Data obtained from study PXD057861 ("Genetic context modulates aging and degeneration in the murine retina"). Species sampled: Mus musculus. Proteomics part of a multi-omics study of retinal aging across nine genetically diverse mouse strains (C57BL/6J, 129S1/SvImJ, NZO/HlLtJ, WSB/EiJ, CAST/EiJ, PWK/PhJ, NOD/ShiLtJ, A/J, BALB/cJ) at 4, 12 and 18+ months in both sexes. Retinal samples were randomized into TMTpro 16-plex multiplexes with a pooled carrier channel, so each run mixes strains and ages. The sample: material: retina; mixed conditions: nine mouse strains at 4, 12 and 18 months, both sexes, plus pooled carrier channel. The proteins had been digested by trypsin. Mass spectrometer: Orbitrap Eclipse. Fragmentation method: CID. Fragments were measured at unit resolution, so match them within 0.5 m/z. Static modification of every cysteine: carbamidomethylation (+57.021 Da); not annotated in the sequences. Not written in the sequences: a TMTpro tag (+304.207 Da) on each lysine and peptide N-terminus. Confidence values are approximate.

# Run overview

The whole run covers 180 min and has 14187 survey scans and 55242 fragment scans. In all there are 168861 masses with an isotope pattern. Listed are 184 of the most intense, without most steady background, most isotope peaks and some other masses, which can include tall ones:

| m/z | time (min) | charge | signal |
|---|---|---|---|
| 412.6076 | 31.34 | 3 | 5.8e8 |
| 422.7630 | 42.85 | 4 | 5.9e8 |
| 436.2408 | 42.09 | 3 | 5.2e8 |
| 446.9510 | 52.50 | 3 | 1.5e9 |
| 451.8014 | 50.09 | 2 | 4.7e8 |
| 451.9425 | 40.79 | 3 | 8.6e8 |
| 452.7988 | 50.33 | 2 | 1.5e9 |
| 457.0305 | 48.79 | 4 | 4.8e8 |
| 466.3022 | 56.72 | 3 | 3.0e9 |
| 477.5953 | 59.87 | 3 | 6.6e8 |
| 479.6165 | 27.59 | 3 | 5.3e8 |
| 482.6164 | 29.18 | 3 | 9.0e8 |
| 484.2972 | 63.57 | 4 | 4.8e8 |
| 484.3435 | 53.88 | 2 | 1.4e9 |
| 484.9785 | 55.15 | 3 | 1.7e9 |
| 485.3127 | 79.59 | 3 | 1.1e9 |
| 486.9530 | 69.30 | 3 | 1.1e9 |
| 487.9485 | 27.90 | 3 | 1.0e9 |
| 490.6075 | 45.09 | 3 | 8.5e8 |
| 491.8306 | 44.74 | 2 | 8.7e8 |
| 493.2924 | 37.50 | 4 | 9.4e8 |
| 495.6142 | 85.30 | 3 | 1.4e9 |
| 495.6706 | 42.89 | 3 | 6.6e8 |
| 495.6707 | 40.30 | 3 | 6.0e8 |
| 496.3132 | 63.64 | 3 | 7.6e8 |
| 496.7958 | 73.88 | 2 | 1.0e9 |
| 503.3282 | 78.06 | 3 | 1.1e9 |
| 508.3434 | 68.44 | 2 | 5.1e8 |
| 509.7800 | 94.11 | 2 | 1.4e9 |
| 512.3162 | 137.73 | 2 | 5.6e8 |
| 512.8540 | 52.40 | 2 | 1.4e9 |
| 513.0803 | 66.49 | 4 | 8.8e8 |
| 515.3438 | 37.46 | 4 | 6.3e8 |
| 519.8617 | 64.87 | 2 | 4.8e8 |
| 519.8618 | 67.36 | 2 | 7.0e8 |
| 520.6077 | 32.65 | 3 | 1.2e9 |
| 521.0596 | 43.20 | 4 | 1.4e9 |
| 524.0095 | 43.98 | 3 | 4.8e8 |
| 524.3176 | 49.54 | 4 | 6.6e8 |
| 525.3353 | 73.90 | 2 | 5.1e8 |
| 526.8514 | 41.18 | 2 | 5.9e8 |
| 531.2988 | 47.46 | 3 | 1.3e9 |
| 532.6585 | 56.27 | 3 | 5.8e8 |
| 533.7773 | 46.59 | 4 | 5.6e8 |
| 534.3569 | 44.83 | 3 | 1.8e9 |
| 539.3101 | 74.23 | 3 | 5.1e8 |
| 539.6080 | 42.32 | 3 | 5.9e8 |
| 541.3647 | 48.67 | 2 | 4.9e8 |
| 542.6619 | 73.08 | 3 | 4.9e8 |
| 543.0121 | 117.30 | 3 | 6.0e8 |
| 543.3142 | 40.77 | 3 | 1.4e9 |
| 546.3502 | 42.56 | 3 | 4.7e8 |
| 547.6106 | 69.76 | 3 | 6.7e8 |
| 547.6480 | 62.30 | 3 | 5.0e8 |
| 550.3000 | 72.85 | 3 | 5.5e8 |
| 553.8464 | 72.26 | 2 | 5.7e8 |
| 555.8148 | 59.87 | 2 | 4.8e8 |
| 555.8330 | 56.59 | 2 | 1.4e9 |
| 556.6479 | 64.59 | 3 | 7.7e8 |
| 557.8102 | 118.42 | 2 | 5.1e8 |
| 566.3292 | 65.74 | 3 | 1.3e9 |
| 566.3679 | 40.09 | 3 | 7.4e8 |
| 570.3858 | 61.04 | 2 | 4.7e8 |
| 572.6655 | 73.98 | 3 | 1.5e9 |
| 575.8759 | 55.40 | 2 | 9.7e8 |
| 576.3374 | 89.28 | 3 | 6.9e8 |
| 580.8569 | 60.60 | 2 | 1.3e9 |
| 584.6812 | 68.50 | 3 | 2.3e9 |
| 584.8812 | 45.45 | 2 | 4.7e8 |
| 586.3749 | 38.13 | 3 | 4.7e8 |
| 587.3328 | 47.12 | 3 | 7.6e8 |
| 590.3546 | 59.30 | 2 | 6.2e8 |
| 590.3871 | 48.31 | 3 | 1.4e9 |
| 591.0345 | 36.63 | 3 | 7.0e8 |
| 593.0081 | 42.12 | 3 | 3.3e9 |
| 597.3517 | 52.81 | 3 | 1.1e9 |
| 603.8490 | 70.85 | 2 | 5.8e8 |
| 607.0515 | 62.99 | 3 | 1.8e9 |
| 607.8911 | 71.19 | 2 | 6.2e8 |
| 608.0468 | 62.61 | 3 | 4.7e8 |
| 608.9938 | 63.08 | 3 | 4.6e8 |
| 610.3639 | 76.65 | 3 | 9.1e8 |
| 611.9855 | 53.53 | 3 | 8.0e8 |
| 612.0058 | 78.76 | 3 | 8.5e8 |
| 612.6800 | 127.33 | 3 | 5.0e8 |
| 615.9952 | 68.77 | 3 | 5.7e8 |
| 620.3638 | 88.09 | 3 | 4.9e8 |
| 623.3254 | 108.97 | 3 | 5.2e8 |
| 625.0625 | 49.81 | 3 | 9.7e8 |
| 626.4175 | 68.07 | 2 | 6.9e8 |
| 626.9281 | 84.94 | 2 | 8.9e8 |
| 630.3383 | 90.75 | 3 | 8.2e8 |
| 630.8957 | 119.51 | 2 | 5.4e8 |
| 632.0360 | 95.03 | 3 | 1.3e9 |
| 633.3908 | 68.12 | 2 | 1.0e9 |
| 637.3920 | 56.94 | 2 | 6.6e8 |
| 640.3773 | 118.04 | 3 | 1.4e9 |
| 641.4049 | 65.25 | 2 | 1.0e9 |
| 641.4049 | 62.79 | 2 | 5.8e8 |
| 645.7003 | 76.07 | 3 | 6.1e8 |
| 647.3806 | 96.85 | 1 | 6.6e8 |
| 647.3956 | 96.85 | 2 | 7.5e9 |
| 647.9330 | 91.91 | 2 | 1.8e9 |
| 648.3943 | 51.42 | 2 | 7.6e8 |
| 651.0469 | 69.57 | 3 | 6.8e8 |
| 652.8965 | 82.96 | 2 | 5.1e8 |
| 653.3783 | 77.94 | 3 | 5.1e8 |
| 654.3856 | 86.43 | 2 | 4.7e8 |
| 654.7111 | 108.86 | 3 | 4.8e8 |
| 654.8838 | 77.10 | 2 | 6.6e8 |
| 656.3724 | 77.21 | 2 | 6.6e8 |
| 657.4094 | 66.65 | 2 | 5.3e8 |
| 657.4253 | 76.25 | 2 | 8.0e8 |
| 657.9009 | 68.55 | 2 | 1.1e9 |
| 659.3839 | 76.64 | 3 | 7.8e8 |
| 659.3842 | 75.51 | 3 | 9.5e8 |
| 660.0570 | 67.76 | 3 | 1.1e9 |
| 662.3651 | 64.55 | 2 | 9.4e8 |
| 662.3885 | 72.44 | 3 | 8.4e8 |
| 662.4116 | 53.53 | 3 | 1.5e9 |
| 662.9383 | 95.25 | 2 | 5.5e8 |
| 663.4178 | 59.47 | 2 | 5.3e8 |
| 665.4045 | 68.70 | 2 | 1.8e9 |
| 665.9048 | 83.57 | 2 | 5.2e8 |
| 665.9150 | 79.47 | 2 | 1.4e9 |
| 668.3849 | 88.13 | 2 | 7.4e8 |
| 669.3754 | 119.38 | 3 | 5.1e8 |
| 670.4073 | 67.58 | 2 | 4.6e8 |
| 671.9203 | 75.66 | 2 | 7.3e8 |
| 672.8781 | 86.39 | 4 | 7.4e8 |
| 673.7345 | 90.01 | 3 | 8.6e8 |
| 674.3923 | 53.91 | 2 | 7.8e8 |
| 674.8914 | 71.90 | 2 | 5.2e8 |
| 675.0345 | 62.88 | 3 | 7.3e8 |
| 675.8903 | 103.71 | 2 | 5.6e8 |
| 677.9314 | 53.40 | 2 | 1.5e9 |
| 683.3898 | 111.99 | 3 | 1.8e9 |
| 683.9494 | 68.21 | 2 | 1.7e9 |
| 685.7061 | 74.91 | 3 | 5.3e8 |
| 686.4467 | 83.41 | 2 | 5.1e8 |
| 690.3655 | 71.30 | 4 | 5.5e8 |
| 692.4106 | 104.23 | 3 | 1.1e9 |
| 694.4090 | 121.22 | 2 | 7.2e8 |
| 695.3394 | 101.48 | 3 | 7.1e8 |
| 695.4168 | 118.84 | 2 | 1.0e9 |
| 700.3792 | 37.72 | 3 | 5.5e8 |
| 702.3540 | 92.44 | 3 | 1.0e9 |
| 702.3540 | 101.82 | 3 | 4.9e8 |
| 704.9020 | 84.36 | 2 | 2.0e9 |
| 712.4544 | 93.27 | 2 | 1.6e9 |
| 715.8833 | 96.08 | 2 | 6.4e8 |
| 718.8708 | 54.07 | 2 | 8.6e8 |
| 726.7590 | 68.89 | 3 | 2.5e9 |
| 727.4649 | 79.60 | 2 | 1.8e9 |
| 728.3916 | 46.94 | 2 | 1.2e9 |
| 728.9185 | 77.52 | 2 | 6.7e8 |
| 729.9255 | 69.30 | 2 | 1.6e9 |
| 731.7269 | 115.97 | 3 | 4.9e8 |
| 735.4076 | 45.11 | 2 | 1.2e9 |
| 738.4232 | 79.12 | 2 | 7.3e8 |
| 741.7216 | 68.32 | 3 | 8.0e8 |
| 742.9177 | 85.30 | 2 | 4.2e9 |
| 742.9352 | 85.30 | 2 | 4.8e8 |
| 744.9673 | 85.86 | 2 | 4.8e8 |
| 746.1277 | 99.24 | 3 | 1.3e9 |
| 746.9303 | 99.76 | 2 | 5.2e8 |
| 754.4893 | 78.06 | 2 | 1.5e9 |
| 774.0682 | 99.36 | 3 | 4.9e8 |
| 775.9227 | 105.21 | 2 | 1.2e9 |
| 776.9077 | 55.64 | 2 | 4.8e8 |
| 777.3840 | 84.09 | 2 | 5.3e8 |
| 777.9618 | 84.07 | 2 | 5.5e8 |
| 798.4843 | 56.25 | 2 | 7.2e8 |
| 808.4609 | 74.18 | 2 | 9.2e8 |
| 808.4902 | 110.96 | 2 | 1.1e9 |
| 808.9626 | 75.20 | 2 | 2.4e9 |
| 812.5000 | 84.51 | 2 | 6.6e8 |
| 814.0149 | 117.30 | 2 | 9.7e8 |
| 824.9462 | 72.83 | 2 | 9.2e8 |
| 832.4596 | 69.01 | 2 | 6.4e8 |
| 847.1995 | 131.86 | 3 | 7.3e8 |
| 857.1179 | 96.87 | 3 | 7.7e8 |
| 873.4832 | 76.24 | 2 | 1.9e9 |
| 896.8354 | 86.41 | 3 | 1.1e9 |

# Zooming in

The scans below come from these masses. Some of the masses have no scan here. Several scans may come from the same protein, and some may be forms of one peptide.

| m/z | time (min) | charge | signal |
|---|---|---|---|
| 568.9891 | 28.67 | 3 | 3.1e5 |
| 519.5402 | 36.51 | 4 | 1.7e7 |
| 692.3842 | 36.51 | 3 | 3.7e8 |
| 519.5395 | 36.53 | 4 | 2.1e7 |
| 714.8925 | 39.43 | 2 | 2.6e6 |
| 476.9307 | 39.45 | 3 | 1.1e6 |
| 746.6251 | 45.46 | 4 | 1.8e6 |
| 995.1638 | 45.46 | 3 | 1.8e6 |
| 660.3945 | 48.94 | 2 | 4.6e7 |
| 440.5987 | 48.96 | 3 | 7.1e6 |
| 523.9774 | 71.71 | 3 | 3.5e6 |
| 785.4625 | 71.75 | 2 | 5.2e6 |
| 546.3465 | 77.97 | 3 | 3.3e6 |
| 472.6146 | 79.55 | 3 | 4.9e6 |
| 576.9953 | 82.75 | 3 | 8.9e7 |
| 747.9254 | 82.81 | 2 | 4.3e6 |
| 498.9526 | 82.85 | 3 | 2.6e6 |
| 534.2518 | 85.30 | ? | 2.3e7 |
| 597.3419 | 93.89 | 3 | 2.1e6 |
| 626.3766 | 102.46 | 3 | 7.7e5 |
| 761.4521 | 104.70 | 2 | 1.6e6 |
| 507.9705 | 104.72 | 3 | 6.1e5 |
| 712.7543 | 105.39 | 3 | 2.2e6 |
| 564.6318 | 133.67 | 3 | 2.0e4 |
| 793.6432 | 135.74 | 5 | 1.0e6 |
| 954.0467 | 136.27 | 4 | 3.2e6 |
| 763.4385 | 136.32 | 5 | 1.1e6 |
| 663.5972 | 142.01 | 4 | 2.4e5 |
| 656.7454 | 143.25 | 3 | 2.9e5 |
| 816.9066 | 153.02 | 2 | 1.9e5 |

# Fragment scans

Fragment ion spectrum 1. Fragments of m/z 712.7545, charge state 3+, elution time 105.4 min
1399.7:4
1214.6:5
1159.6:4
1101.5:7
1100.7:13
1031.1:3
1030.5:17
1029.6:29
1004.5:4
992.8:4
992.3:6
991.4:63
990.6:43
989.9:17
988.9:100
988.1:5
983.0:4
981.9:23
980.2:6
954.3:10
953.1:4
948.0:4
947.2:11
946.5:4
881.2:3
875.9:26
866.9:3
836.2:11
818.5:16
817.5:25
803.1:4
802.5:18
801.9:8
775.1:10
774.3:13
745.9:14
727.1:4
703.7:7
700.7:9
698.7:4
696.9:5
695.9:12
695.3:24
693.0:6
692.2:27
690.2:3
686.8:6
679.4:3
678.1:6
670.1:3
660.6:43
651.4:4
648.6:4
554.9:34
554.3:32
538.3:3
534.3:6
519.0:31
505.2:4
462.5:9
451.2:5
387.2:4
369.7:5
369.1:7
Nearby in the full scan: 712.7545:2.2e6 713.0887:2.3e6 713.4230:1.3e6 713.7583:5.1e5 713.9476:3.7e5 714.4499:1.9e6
Putative peptide: KWLAPDGLIFPDR
Confidence in the match: 99%
Source protein: Protein arginine N-methyltransferase 1 (Prmt1, Q9JIF0)
Fragment annotation: 387.2 y3 | 462.5 b2^2+ | 519.0 b3^2+ | 534.3 y4 | 554.9 b4^2+ | 660.6 b6^2+ | 700.7 y12^2+ | 745.9 b8^2+ | 801.9 b9^2+ | 817.5 y7 | 818.5 y7 isotope | 875.9 b10^2+ | 981.9 b12^2+ | 1029.6 y9 | 1030.5 y9 isotope | 1100.7 y10 | 1101.5 y10 isotope | 1399.7 y12

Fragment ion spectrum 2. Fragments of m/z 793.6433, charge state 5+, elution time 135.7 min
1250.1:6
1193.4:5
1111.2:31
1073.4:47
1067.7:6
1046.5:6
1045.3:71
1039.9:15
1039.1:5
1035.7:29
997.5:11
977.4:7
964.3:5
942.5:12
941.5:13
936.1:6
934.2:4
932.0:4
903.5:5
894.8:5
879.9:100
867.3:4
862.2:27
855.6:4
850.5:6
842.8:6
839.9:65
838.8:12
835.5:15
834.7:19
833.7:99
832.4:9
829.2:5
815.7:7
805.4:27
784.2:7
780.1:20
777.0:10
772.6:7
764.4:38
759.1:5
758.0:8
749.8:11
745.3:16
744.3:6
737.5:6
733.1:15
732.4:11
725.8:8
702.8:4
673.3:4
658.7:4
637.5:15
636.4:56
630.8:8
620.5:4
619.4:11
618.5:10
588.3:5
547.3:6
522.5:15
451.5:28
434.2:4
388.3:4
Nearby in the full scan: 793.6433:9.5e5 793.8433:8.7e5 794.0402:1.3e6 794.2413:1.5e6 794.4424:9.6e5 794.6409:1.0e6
Putative peptide: unknown

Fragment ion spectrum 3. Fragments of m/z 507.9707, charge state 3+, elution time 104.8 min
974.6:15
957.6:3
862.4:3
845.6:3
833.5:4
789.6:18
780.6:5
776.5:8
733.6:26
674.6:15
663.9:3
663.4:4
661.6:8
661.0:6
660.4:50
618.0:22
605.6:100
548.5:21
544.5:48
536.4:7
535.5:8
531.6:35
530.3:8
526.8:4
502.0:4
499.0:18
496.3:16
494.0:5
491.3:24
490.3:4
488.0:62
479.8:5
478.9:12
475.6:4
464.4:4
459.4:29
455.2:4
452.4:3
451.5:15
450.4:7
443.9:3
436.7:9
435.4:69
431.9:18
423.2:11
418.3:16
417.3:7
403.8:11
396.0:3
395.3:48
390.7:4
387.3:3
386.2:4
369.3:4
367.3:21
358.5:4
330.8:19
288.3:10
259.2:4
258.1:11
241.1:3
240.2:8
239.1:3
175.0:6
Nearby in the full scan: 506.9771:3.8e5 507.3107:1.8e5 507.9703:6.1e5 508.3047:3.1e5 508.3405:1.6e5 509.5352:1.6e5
Putative peptide: LLEEQGIFLR
Confidence in the match: 99%
Source protein: E3 ubiquitin-protein ligase UBR4 (Ubr4, A2AN08)
Fragment annotation: 288.3 y2 | 367.3 y6^2+ | 395.3 b4^2+ | 418.3 b1 or y3-NH3 | 431.9 y7^2+ | 435.4 y3 | 459.4 b5^2+ | 478.9 b6-H2O^2+ | 488.0 b6^2+ | 496.3 y8^2+ | 530.3 y4-H2O | 531.6 b2 | 535.5 b7-H2O^2+ | 544.5 b7^2+ | 548.5 y4 | 605.6 y5 | 618.0 b8^2+ | 660.4 b3 | 674.6 b9^2+ | 733.6 y6 | 789.6 b4 | 974.6 b6

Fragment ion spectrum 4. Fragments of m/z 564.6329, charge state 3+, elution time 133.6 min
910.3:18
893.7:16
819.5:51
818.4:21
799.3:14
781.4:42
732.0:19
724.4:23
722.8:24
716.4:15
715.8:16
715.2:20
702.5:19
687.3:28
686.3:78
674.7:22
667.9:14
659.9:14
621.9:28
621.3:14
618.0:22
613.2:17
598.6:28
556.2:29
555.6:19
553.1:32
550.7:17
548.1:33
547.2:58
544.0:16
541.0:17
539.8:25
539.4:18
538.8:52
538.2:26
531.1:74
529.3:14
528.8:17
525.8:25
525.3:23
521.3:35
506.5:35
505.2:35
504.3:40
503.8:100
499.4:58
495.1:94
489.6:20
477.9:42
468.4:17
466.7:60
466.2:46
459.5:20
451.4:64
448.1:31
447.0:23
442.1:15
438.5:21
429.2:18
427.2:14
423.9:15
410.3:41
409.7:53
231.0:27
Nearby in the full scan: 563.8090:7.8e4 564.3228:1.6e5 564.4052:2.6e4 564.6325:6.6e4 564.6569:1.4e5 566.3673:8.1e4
Putative peptide: unidentified

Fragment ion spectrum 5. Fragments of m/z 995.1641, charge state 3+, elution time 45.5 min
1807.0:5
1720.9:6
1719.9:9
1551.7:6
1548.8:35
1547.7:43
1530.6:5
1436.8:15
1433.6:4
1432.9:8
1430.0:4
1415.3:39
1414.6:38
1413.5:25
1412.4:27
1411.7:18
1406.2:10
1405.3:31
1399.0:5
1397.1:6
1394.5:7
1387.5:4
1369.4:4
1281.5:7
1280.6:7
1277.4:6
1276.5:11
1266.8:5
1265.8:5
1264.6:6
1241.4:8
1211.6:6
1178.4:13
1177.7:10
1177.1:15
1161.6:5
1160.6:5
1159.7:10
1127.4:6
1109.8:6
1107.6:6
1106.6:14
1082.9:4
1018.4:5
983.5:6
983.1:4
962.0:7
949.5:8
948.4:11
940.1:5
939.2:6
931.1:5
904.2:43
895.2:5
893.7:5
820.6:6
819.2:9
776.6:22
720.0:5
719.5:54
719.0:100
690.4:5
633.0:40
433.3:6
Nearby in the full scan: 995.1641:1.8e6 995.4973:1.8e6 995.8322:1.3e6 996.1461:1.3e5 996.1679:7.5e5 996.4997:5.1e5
Putative peptide: QEAGEEGTAPSAN(+0.98)GDTKVEEAQR
Confidence in the match: 99%
Source protein: High mobility group nucleosome-binding domain-containing protein 3 (Hmgn3, Q9DCB1)
Fragment annotation: 433.3 b1 | 633.0 y8^2+ | 690.4 b4 | 719.0 y10^2+ | 776.6 y11^2+ | 819.2 b5 | 904.2 y14^2+ | 948.4 b6 | 949.5 b6 isotope | 1018.4 y17^2+ | 1082.9 y18^2+ | 1106.6 b8 | 1107.6 b8 isotope | 1159.7 b9-H2O | 1177.1 b18^2+ | 1177.7 b9 | 1211.6 y21^2+ | 1241.4 b19^2+ | 1264.6 y8 | 1265.8 y8 isotope | 1276.5 y22^2+ | 1405.3 b22^2+ | 1414.6 b12-H2O | 1432.9 b12 | 1436.8 y10 | 1547.7 b13 | 1548.8 b13 isotope | 1551.7 y11 | 1719.9 b15 | 1720.9 b15 isotope | 1807.0 y14

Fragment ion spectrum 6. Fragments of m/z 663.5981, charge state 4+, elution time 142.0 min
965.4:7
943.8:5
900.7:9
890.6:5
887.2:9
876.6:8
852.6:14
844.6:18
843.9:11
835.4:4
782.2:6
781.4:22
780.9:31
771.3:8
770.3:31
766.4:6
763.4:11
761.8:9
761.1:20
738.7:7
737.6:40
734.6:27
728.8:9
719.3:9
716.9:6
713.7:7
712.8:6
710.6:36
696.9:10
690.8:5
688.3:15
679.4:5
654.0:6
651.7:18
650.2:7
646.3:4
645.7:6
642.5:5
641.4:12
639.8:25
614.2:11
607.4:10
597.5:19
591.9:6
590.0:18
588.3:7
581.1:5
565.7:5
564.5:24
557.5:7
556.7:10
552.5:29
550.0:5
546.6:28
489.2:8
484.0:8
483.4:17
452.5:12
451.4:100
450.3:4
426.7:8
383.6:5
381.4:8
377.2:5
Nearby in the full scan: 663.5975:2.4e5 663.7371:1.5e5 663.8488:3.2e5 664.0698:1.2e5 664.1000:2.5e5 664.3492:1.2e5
Putative peptide: QCCVLFDFVSDPLSDLK
Confidence in the match: 99%
Source protein: Serine/threonine-protein phosphatase 2A 56 kDa regulatory subunit (Ppp2r5d, Q7TNL5)
Fragment annotation: 451.4 y1 | 452.5 y1 isotope | 546.6 y7^2+ or y2-H2O | 564.5 y2 | 565.7 y2 isotope | 590.0 y8^2+ | 639.8 y9^2+ | 688.3 b8^2+ | 737.6 b9^2+ | 766.4 y4 | 770.3 y11^2+ | 780.9 b10^2+ | 843.9 y12^2+ | 852.6 b4 | 887.2 b12^2+ | 900.7 y13^2+ | 965.4 b5

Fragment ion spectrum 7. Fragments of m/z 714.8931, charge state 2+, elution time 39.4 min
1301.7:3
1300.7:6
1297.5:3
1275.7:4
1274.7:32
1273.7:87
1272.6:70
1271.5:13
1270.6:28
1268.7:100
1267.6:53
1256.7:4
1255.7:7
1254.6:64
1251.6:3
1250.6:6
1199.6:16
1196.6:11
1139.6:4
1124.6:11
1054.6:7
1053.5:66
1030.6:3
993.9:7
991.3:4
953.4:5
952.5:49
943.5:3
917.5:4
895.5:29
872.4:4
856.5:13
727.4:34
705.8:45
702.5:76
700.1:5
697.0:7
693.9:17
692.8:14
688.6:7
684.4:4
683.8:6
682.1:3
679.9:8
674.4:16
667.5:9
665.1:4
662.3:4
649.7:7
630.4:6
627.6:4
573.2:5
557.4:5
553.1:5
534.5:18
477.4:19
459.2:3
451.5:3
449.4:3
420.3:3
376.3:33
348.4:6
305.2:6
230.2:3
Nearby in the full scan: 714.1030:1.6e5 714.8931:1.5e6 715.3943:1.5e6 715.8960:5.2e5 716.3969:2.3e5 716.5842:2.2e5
Putative peptide: ATGPAPGPSVDR
Confidence in the match: 99%
Source protein: Microtubule-associated protein 6 (Map6, Q7TSJ2)
Fragment annotation: 348.4 a1 | 376.3 b1 | 449.4 a2 | 477.4 b2 | 534.5 b3 | 573.2 y5 | 630.4 y6 | 674.4 a5 | 684.4 b5-H2O | 702.5 b5 | 705.8 p-H2O^2+ | 727.4 y7 | 856.5 b7 | 895.5 y9 | 952.5 y10 | 1053.5 y11 | 1054.6 y11 isotope | 1139.6 b10 | 1254.6 b11 | 1255.7 b11 isotope

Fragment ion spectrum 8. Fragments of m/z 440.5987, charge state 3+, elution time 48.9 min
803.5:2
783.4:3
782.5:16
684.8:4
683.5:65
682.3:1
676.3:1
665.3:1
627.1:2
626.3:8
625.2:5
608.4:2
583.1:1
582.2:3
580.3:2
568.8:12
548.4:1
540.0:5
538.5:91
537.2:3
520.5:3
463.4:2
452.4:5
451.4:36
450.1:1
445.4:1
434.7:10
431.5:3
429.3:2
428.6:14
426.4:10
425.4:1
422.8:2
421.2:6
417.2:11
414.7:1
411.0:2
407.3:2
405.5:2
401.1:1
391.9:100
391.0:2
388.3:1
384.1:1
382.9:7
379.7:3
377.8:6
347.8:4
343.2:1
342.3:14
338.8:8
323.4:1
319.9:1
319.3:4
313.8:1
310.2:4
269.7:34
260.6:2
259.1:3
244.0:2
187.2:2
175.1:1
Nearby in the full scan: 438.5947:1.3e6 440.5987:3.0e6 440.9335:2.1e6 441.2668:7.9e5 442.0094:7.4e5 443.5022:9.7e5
Putative peptide: ASYGVSK
Confidence in the match: 99%
Source protein: Heterogeneous nuclear ribonucleoprotein U (Hnrnpu, Q8VEK3)
Fragment annotation: 269.7 y2^2+ | 319.3 y3^2+ | 338.8 y4-H2O^2+ | 342.3 b4^2+ | 347.8 y4^2+ | 382.9 b5-H2O^2+ | 391.9 b5^2+ | 426.4 b6-H2O^2+ | 434.7 p-H2O^3+ | 451.4 y1 | 452.4 y1 isotope | 463.4 b2 | 538.5 y2 | 608.4 b3-H2O | 626.3 b3 | 627.1 b3 isotope | 683.5 b4 | 782.5 b5 | 783.4 b5 isotope

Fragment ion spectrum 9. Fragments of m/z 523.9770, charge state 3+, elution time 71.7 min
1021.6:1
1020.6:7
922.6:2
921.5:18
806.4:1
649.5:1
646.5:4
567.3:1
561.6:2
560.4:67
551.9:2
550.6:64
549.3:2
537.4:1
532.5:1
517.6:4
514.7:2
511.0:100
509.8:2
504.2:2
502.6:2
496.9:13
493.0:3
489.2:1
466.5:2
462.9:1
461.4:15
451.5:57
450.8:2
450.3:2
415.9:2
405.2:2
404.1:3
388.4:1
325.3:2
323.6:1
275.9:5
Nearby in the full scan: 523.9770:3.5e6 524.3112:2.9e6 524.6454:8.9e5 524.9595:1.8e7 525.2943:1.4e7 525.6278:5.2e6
Putative peptide: VIECDVVK
Confidence in the match: 99%
Source protein: RNA-binding protein 14 (Rbm14, Q8C2Q3)
Fragment annotation: 275.9 y2^2+ | 404.1 b4^2+ | 451.5 y1 | 461.4 b5^2+ | 511.0 b6^2+ | 517.6 b2 | 550.6 y2 | 560.4 b7^2+ | 646.5 b3 | 921.5 b5 | 922.6 b5 isotope | 1020.6 b6 | 1021.6 b6 isotope

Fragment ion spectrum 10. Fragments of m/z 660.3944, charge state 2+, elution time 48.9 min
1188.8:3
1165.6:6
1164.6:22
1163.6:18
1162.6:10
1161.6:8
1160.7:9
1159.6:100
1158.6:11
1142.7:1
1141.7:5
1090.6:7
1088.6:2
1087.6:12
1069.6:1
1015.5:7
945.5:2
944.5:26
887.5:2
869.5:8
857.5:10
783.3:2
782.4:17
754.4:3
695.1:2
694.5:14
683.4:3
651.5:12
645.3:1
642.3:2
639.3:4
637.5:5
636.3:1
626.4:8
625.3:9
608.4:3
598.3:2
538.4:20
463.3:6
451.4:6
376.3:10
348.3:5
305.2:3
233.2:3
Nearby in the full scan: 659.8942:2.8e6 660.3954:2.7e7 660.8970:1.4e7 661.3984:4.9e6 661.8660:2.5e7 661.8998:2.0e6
Same neutral mass as scan 8, at another charge and at about the same time. Shared peaks include that scan's b2, b3, b4, b5, y1 and y2.
Putative peptide: ASYGVSK
Confidence in the match: 99%
Source protein: Heterogeneous nuclear ribonucleoprotein U (Hnrnpu, Q8VEK3)
Fragment annotation: 348.3 a1 | 376.3 b1 | 451.4 y1 | 463.3 b2 | 538.4 y2 | 598.3 a3 | 608.4 b3-H2O | 626.4 b3 | 637.5 y3 | 651.5 p-H2O^2+ | 683.4 b4 | 694.5 y4 | 754.4 a5 | 782.4 b5 | 783.3 b5 isotope | 857.5 y5 | 869.5 b6 | 944.5 y6 | 945.5 y6 isotope

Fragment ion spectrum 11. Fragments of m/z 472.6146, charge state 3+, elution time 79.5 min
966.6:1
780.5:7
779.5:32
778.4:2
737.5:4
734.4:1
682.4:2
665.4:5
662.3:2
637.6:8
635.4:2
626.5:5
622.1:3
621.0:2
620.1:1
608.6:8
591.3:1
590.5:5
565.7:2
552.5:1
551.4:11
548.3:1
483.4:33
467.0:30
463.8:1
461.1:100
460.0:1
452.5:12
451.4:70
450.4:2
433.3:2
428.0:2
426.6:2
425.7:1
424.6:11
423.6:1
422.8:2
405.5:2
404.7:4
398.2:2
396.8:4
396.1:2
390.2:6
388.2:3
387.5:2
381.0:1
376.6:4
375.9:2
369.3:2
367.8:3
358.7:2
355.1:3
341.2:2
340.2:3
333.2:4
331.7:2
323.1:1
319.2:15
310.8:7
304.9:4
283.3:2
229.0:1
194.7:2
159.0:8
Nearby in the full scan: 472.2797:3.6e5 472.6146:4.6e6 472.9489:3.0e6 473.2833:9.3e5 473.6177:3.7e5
Putative peptide: FVGGNWK
Confidence in the match: 99%
Source protein: Triosephosphate isomerase (Tpi1, P17751)
Fragment annotation: 319.2 y2^2+ | 404.7 y4^2+ | 424.6 y5-H2O^2+ or y5-NH3^2+ | 451.4 y1 | 452.5 y1 isotope | 467.0 p-H2O^3+ | 551.4 b2 | 552.5 b2 isotope | 590.5 b3-H2O | 591.3 b3-H2O isotope | 608.6 b3 | 637.6 y2 | 665.4 b4 | 779.5 b5 | 780.5 b5 isotope

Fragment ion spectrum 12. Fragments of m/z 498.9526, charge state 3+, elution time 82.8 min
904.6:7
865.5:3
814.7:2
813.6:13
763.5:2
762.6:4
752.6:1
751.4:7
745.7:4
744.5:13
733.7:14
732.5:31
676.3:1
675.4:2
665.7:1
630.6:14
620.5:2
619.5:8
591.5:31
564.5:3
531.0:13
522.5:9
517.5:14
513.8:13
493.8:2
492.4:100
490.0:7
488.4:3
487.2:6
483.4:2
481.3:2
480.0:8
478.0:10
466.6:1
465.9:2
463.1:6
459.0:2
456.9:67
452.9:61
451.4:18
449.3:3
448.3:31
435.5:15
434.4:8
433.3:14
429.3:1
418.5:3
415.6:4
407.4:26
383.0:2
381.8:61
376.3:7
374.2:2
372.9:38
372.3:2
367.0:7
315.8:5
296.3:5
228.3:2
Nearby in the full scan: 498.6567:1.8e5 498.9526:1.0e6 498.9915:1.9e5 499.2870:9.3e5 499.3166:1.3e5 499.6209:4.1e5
Putative peptide: LVLNCVGPYR
Confidence in the match: 99%
Source protein: Saccharopine dehydrogenase-like oxidoreductase (Sccpdh, Q8R127)
Fragment annotation: 296.3 y5^2+ | 372.9 b4^2+ | 376.3 y6^2+ | 418.5 b1 | 433.3 y7^2+ | 435.5 y3 | 452.9 b5^2+ | 490.0 y8^2+ | 492.4 y4 | 517.5 b2 | 531.0 b7^2+ | 591.5 y5 | 630.6 b3 | 744.5 b4 | 745.7 b4 isotope | 751.4 y6 | 865.5 y7 | 904.6 b5

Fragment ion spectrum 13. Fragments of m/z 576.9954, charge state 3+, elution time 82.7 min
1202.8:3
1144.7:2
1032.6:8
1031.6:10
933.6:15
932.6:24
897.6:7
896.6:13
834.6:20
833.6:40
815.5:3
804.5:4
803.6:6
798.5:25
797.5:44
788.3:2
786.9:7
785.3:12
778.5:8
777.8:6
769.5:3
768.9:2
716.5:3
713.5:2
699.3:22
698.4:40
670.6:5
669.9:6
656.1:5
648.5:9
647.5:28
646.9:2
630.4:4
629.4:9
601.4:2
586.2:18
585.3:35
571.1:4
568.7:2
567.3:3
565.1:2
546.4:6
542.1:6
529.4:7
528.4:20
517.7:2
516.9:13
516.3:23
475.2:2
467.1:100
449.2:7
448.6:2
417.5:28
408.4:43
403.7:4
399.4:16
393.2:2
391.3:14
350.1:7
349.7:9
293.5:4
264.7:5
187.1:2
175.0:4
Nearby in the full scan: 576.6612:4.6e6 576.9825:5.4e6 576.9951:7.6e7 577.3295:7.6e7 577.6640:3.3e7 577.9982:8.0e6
Putative peptide: LGATWVVLGHSER
Confidence in the match: 99%
Source protein: Triosephosphate isomerase (Tpi1, P17751)
Fragment annotation: 175.0 y1 | 264.7 y4^2+ | 349.7 y6^2+ | 391.3 y3 | 399.4 y7^2+ | 417.5 b5^2+ | 467.1 b6^2+ | 516.3 b7^2+ | 528.4 y4 or b3-H2O | 546.4 b3 | 567.3 y5-H2O | 585.3 y5 | 601.4 b9^2+ | 629.4 b4-H2O | 630.4 b4-H2O isotope | 647.5 b4 | 648.5 b4 isotope | 669.9 b10^2+ | 698.4 y6 | 699.3 y6 isotope | 797.5 y7 | 798.5 y7 isotope | 815.5 b5-H2O | 833.6 b5 | 834.6 b5 isotope | 896.6 y8 | 897.6 y8 isotope | 932.6 b6 | 933.6 b6 isotope | 1031.6 b7 | 1032.6 b7 isotope | 1144.7 b8

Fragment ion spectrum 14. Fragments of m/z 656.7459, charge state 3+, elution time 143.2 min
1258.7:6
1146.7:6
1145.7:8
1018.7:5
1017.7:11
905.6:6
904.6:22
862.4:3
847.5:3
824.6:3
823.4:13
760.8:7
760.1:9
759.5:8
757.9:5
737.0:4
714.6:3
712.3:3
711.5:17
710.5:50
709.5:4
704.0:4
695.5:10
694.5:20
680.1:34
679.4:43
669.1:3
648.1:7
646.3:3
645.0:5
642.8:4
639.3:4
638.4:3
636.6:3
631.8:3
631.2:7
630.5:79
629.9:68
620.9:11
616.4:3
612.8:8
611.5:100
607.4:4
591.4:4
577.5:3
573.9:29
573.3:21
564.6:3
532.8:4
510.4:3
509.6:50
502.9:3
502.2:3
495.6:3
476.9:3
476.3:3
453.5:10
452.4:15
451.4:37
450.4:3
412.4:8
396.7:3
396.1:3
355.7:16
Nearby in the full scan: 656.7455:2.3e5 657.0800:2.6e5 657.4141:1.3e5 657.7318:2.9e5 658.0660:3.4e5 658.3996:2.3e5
Putative peptide: LLYPLLQIVCK
Confidence in the match: 99%
Source protein: Importin-4 (Ipo4, Q8VI75)
Fragment annotation: 355.7 y3^2+ | 412.4 y4^2+ | 451.4 y1 | 452.4 y1 isotope | 476.3 y5^2+ | 509.6 b6^2+ | 532.8 y6^2+ | 573.3 b7^2+ | 611.5 y2 | 620.9 b8-H2O^2+ | 629.9 b8^2+ | 679.4 b9^2+ | 694.5 b3 | 695.5 b3 isotope | 710.5 y3 | 711.5 y3 isotope | 759.5 b10^2+ | 823.4 y4 | 824.6 y4 isotope | 904.6 b5 | 905.6 b5 isotope | 1017.7 b6 | 1018.7 b6 isotope | 1145.7 b7 | 1146.7 b7 isotope

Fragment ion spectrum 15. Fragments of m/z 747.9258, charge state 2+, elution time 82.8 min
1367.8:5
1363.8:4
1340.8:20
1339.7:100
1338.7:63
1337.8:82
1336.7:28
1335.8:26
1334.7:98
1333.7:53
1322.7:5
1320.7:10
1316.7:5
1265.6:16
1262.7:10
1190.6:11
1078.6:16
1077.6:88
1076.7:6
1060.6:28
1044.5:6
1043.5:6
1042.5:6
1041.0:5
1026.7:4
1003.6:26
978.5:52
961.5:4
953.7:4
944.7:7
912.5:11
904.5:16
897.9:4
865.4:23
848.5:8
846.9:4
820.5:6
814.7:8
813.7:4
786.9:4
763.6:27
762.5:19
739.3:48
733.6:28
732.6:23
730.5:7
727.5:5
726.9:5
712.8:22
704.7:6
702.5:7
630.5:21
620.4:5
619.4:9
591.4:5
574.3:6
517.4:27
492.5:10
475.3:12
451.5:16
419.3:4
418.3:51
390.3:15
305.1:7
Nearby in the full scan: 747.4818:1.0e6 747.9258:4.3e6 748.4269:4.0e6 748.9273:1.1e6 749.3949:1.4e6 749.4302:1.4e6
Same neutral mass as scan 12, at another charge and at about the same time. The peaks in common include that scan's b1, b2, b3, b5, y5 and y7.
Putative peptide: LVLNCVGPYR
Confidence in the match: 99%
Source protein: Saccharopine dehydrogenase-like oxidoreductase (Sccpdh, Q8R127)
Fragment annotation: 390.3 a1 | 418.3 b1 | 419.3 b1 isotope | 517.4 b2 | 574.3 y5-NH3 | 591.4 y5 | 630.5 b3 | 727.5 b4-NH3 | 739.3 p-H2O^2+ | 848.5 y7-NH3 | 865.4 y7 | 904.5 b5 | 961.5 y8-NH3 | 978.5 y8 | 1003.6 b6 | 1042.5 b7-H2O | 1060.6 b7 | 1077.6 y9 | 1078.6 y9 isotope | 1320.7 b9

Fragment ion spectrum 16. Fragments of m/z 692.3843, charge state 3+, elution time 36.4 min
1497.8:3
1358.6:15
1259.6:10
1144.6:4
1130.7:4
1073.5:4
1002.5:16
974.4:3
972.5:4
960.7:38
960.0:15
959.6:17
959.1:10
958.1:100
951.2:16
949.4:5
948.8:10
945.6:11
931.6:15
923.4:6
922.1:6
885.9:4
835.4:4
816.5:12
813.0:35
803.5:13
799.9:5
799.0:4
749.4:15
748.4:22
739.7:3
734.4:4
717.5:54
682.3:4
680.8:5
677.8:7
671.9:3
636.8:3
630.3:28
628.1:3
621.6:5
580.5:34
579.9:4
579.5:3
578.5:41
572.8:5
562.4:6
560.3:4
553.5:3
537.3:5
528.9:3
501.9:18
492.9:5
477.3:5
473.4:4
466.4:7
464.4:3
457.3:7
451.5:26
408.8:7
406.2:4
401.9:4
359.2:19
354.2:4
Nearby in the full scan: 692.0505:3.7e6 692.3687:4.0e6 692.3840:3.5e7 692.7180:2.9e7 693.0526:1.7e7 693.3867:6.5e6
Putative peptide: TATPQQAQEVHEK
Confidence in the match: 99%
Source protein: Triosephosphate isomerase (Tpi1, P17751)
Fragment annotation: 359.2 y3^2+ | 406.2 b1 | 408.8 y4^2+ | 451.5 y1 | 457.3 b6-H2O^2+ | 466.4 b6^2+ | 473.4 y5^2+ | 477.3 b2 | 492.9 b7-H2O^2+ | 501.9 b7^2+ | 537.3 y6^2+ | 560.3 b3-H2O | 562.4 y2-H2O | 572.8 y7^2+ | 578.5 b3 | 579.5 b3 isotope | 580.5 y2 | 630.3 b9^2+ | 636.8 y8^2+ | 717.5 y3 | 748.4 b11^2+ | 803.5 b5 | 813.0 b12^2+ | 816.5 y4 | 931.6 b6 | 945.6 y5 | 1002.5 b7 | 1073.5 y6 | 1130.7 b8 | 1144.6 y7 | 1259.6 b9 | 1358.6 b10 | 1497.8 y10

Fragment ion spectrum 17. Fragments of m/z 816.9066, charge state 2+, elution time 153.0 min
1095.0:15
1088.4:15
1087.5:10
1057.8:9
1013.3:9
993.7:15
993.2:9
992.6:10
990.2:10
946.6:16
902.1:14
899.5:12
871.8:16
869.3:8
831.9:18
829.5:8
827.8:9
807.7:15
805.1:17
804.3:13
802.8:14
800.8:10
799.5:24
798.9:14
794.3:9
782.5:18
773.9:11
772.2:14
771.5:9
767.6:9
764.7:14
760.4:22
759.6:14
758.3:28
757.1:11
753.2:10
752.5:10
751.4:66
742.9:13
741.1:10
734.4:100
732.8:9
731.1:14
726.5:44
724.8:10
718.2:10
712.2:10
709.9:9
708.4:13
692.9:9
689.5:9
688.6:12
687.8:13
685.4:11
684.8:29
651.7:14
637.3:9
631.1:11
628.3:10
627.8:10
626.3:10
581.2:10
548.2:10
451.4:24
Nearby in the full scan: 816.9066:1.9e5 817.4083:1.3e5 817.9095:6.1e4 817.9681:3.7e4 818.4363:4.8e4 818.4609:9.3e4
Putative peptide: no peptide assigned

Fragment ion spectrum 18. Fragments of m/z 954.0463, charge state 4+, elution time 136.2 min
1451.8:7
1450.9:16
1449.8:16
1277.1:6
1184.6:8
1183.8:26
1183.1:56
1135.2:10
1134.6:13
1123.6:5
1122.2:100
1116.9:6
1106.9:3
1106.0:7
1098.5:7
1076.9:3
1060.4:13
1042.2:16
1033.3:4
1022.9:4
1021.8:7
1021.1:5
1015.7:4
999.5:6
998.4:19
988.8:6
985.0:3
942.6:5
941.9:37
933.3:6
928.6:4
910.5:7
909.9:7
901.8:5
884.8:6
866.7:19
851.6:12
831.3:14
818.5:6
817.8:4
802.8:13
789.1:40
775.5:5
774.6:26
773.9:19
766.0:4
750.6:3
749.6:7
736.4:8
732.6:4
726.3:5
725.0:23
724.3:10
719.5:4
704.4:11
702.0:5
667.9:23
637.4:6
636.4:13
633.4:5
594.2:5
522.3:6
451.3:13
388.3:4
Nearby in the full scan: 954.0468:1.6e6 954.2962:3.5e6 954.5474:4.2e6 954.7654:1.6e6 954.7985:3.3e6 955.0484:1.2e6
Putative peptide: LASQPDVDGFLVGGASLKPEFVDIINAK
Confidence in the match: 90%
Source protein: Triosephosphate isomerase (Tpi1, P17751)
Fragment annotation: 451.3 y1 | 522.3 y2 | 636.4 y3 | 637.4 y3 isotope | 667.9 b10^2+ or y9-H2O^2+ | 704.4 b4 | 724.3 b11^2+ | 749.6 y4 | 750.6 y4 isotope | 773.9 b12^2+ | 831.3 b14^2+ | 866.7 b15^2+ | 909.9 b16^2+ | 941.9 y11^2+ | 998.4 y12^2+ or b7-NH3 | 1015.7 b7 | 1134.6 y16^2+ | 1183.1 b18^2+ | 1449.8 y10 | 1450.9 y10 isotope

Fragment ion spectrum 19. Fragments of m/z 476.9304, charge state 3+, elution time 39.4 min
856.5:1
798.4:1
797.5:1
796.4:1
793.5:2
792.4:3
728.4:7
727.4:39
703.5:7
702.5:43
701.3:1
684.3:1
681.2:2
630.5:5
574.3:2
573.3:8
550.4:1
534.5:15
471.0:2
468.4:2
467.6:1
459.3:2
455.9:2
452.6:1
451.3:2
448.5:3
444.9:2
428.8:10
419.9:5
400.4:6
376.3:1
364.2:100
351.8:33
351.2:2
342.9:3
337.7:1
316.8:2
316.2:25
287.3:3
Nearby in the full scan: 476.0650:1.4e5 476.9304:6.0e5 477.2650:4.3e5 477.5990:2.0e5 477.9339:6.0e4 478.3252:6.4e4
Same neutral mass as scan 7, in a different charge state and at about the same time. Recurring here: scan 7's b3, b5, y5, y6 and y7.
Putative peptide: ATGPAPGPSVDR
Confidence in the match: 99%
Source protein: Microtubule-associated protein 6 (Map6, Q7TSJ2)
Fragment annotation: 287.3 y5^2+ | 351.8 b5^2+ | 364.2 y7^2+ | 419.9 b7-H2O^2+ | 428.8 b7^2+ | 448.5 y9^2+ | 471.0 p-H2O^3+ | 534.5 b3 | 573.3 y5 | 574.3 y5 isotope | 630.5 y6 | 702.5 b5 | 703.5 b5 isotope | 727.4 y7 | 728.4 y7 isotope

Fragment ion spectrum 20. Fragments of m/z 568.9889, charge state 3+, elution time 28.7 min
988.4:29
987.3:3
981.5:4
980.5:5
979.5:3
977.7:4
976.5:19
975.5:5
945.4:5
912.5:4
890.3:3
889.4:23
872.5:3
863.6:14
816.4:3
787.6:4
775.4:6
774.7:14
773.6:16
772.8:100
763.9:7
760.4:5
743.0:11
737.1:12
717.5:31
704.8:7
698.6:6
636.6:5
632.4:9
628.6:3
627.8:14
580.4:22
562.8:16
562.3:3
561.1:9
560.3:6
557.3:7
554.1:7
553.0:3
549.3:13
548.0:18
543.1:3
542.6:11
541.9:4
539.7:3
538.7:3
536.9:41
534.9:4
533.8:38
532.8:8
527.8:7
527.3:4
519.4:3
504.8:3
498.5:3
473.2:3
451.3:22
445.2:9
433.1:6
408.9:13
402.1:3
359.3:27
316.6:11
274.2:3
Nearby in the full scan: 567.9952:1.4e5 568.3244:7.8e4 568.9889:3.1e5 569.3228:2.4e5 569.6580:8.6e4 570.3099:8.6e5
Compared with scan 16, this peptide measures about 370.19 Da lighter. Shared peaks include scan 16's y2, y3, y3^2+, y4, y4^2+, y5, y5^2+ and y6^2+. Moved by the same mass, divided by the ion's charge: scan 16's b6 to 561.1 (b2 here), b7 to 632.4 (b3 here), b8 to 760.4 (b4 here), b9 to 889.4 (b5 here), b9^2+ to 445.2 (b5^2+ here).
Putative peptide: QQAQEVHEK
Confidence in the match: 99%
Source protein: Triosephosphate isomerase (Tpi1, P17751)
Fragment annotation: 359.3 y3^2+ | 408.9 y4^2+ | 445.2 b5^2+ | 451.3 y1 | 473.2 y5^2+ | 536.9 y6^2+ | 561.1 b2 | 580.4 y2 | 627.8 b8^2+ | 632.4 b3 | 717.5 y3 | 760.4 b4 | 816.4 y4 | 889.4 b5 | 890.3 b5 isotope | 945.4 y5 | 988.4 b6

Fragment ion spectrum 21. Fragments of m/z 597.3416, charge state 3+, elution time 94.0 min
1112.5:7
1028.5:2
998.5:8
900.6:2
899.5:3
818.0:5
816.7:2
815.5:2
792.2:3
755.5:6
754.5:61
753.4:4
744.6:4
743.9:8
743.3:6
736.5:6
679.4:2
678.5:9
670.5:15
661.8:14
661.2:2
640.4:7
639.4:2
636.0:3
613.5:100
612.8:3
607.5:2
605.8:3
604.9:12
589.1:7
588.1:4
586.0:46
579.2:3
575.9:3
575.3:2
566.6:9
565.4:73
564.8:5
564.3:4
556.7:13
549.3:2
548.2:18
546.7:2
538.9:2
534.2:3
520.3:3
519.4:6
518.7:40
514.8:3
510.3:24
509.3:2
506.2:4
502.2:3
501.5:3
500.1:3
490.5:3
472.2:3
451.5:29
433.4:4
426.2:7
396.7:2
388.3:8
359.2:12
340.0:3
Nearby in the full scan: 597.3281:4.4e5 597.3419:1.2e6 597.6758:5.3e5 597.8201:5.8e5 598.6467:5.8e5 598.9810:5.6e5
Putative peptide: QSSFPFNLNK
Confidence in the match: 99%
Source protein: Serine/threonine-protein phosphatase 2A 56 kDa regulatory subunit (Ppp2r5d, Q7TNL5)
Fragment annotation: 451.5 y1 | 518.7 y6^2+ | 556.7 b7^2+ | 565.4 y2 | 566.6 y2 isotope | 607.5 b3 | 613.5 b8^2+ | 636.0 y8^2+ | 661.8 b9-H2O^2+ or b9-NH3^2+ | 670.5 b9^2+ or y9-H2O^2+ | 678.5 y3 | 679.4 y3 isotope | 736.5 b4-H2O | 754.5 b4 | 755.5 b4 isotope | 998.5 b6 | 1112.5 b7

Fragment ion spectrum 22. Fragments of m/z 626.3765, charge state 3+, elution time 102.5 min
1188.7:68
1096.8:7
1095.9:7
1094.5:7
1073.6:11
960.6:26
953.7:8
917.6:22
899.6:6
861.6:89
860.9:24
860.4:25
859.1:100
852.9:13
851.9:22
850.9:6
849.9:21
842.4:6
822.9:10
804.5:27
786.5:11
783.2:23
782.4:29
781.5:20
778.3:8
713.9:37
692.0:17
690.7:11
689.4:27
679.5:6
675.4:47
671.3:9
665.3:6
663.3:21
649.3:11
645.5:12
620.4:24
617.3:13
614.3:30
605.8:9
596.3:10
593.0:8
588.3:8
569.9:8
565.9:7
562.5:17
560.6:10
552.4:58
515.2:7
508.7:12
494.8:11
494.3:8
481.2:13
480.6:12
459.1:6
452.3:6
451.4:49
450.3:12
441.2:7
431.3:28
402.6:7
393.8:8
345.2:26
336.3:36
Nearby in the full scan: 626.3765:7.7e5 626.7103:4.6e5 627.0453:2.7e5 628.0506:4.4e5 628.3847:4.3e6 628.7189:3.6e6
Putative peptide: GSLLWVLDHTK
Confidence in the match: 99%
Source protein: DNA mismatch repair protein Msh3 (Msh3, P13705)
Fragment annotation: 345.2 y3^2+ | 431.3 b2-H2O or b5^2+ | 450.3 y5-H2O^2+ | 451.4 y1 | 452.3 y1 isotope | 508.7 y6^2+ | 552.4 y2 | 562.5 b3 | 593.0 y7-H2O^2+ | 620.4 p-H2O^3+ | 663.3 b9^2+ | 675.4 b4 | 689.4 y3 | 713.9 b10^2+ | 786.5 y4-H2O | 804.5 y4 | 861.6 b5 | 899.6 y5-H2O | 917.6 y5 | 960.6 b6 | 1073.6 b7 | 1188.7 b8

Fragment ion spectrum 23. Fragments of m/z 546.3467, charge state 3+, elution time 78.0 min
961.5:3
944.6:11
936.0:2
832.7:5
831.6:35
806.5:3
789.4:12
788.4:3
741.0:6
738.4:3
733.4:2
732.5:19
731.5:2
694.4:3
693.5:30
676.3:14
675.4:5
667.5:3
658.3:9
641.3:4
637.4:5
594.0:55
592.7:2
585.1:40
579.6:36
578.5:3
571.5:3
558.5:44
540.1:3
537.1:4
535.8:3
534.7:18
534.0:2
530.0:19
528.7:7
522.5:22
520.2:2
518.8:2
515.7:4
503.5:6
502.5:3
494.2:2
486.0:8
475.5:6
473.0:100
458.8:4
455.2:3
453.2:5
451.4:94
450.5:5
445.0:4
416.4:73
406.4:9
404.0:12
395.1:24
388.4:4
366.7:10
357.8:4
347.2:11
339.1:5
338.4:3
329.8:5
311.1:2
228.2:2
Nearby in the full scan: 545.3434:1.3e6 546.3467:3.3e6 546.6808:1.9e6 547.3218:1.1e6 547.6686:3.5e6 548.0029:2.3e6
Putative peptide: VVTQVINGAK
Confidence in the match: 99%
Source protein: Neurexin-3 (Nrxn3, Q6P9K9)
Fragment annotation: 347.2 y4^2+ | 404.0 y5^2+ | 416.4 b5^2+ | 451.4 y1 | 473.0 b6^2+ | 503.5 b2 | 522.5 y2 | 530.0 b7^2+ | 558.5 b8^2+ | 579.6 y3 | 585.1 b9-H2O^2+ | 594.0 b9^2+ | 676.3 y4-NH3 | 693.5 y4 | 694.4 y4 isotope | 732.5 b4 | 733.4 b4 isotope | 806.5 y5 | 831.6 b5 | 832.7 b5 isotope | 944.6 b6

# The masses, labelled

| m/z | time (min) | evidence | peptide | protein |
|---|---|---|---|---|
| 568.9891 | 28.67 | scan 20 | QQAQEVHEK | Tpi1 |
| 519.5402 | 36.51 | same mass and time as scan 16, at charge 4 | TATPQQAQEVHEK | Tpi1 |
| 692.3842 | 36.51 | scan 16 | TATPQQAQEVHEK | Tpi1 |
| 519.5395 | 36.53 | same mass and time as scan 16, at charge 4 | TATPQQAQEVHEK | Tpi1 |
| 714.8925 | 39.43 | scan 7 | ATGPAPGPSVDR | Map6 |
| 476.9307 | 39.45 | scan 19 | ATGPAPGPSVDR | Map6 |
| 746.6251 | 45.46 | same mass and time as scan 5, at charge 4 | QEAGEEGTAPSAN(+0.98)GDTKVEEAQR | Hmgn3 |
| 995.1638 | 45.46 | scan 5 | QEAGEEGTAPSAN(+0.98)GDTKVEEAQR | Hmgn3 |
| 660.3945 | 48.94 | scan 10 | ASYGVSK | Hnrnpu |
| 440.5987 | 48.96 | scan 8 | ASYGVSK | Hnrnpu |
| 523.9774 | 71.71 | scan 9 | VIECDVVK | Rbm14 |
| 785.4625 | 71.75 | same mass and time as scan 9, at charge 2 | VIECDVVK | Rbm14 |
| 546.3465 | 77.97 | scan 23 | VVTQVINGAK | Nrxn3 |
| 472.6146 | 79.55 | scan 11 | FVGGNWK | Tpi1 |
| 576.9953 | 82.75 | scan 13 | LGATWVVLGHSER | Tpi1 |
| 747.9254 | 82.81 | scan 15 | LVLNCVGPYR | Sccpdh |
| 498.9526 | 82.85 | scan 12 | LVLNCVGPYR | Sccpdh |
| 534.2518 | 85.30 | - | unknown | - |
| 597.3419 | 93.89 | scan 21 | QSSFPFNLNK | Ppp2r5d |
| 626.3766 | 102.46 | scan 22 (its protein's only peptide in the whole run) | GSLLWVLDHTK | Msh3 (rests on one peptide) |
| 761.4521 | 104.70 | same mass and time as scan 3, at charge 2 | LLEEQGIFLR | Ubr4 |
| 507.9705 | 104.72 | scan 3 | LLEEQGIFLR | Ubr4 |
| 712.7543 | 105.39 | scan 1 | KWLAPDGLIFPDR | Prmt1 |
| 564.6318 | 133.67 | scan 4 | unknown | - |
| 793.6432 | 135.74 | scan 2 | unknown | - |
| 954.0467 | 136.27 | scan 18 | LASQPDVDGFLVGGASLKPEFVDIINAK | Tpi1 |
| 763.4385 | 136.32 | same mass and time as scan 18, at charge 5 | LASQPDVDGFLVGGASLKPEFVDIINAK | Tpi1 |
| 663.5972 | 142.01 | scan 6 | QCCVLFDFVSDPLSDLK | Ppp2r5d |
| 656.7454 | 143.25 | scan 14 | LLYPLLQIVCK | Ipo4 |
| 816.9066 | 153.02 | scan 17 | unknown | - |

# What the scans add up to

- Scans 6 and 21: 2 peptides of Serine/threonine-protein phosphatase 2A 56 kDa regulatory subunit (Ppp2r5d, Q7TNL5). These scans cover residues 80-89 and 117-133 of its 595 residues.
- Scans 11, 13, 16, 18 and 20: 5 peptides of Triosephosphate isomerase (Tpi1, P17751). These scans cover residues 8-14, 87-99, 176-188 and 221-248 of its 249 residues.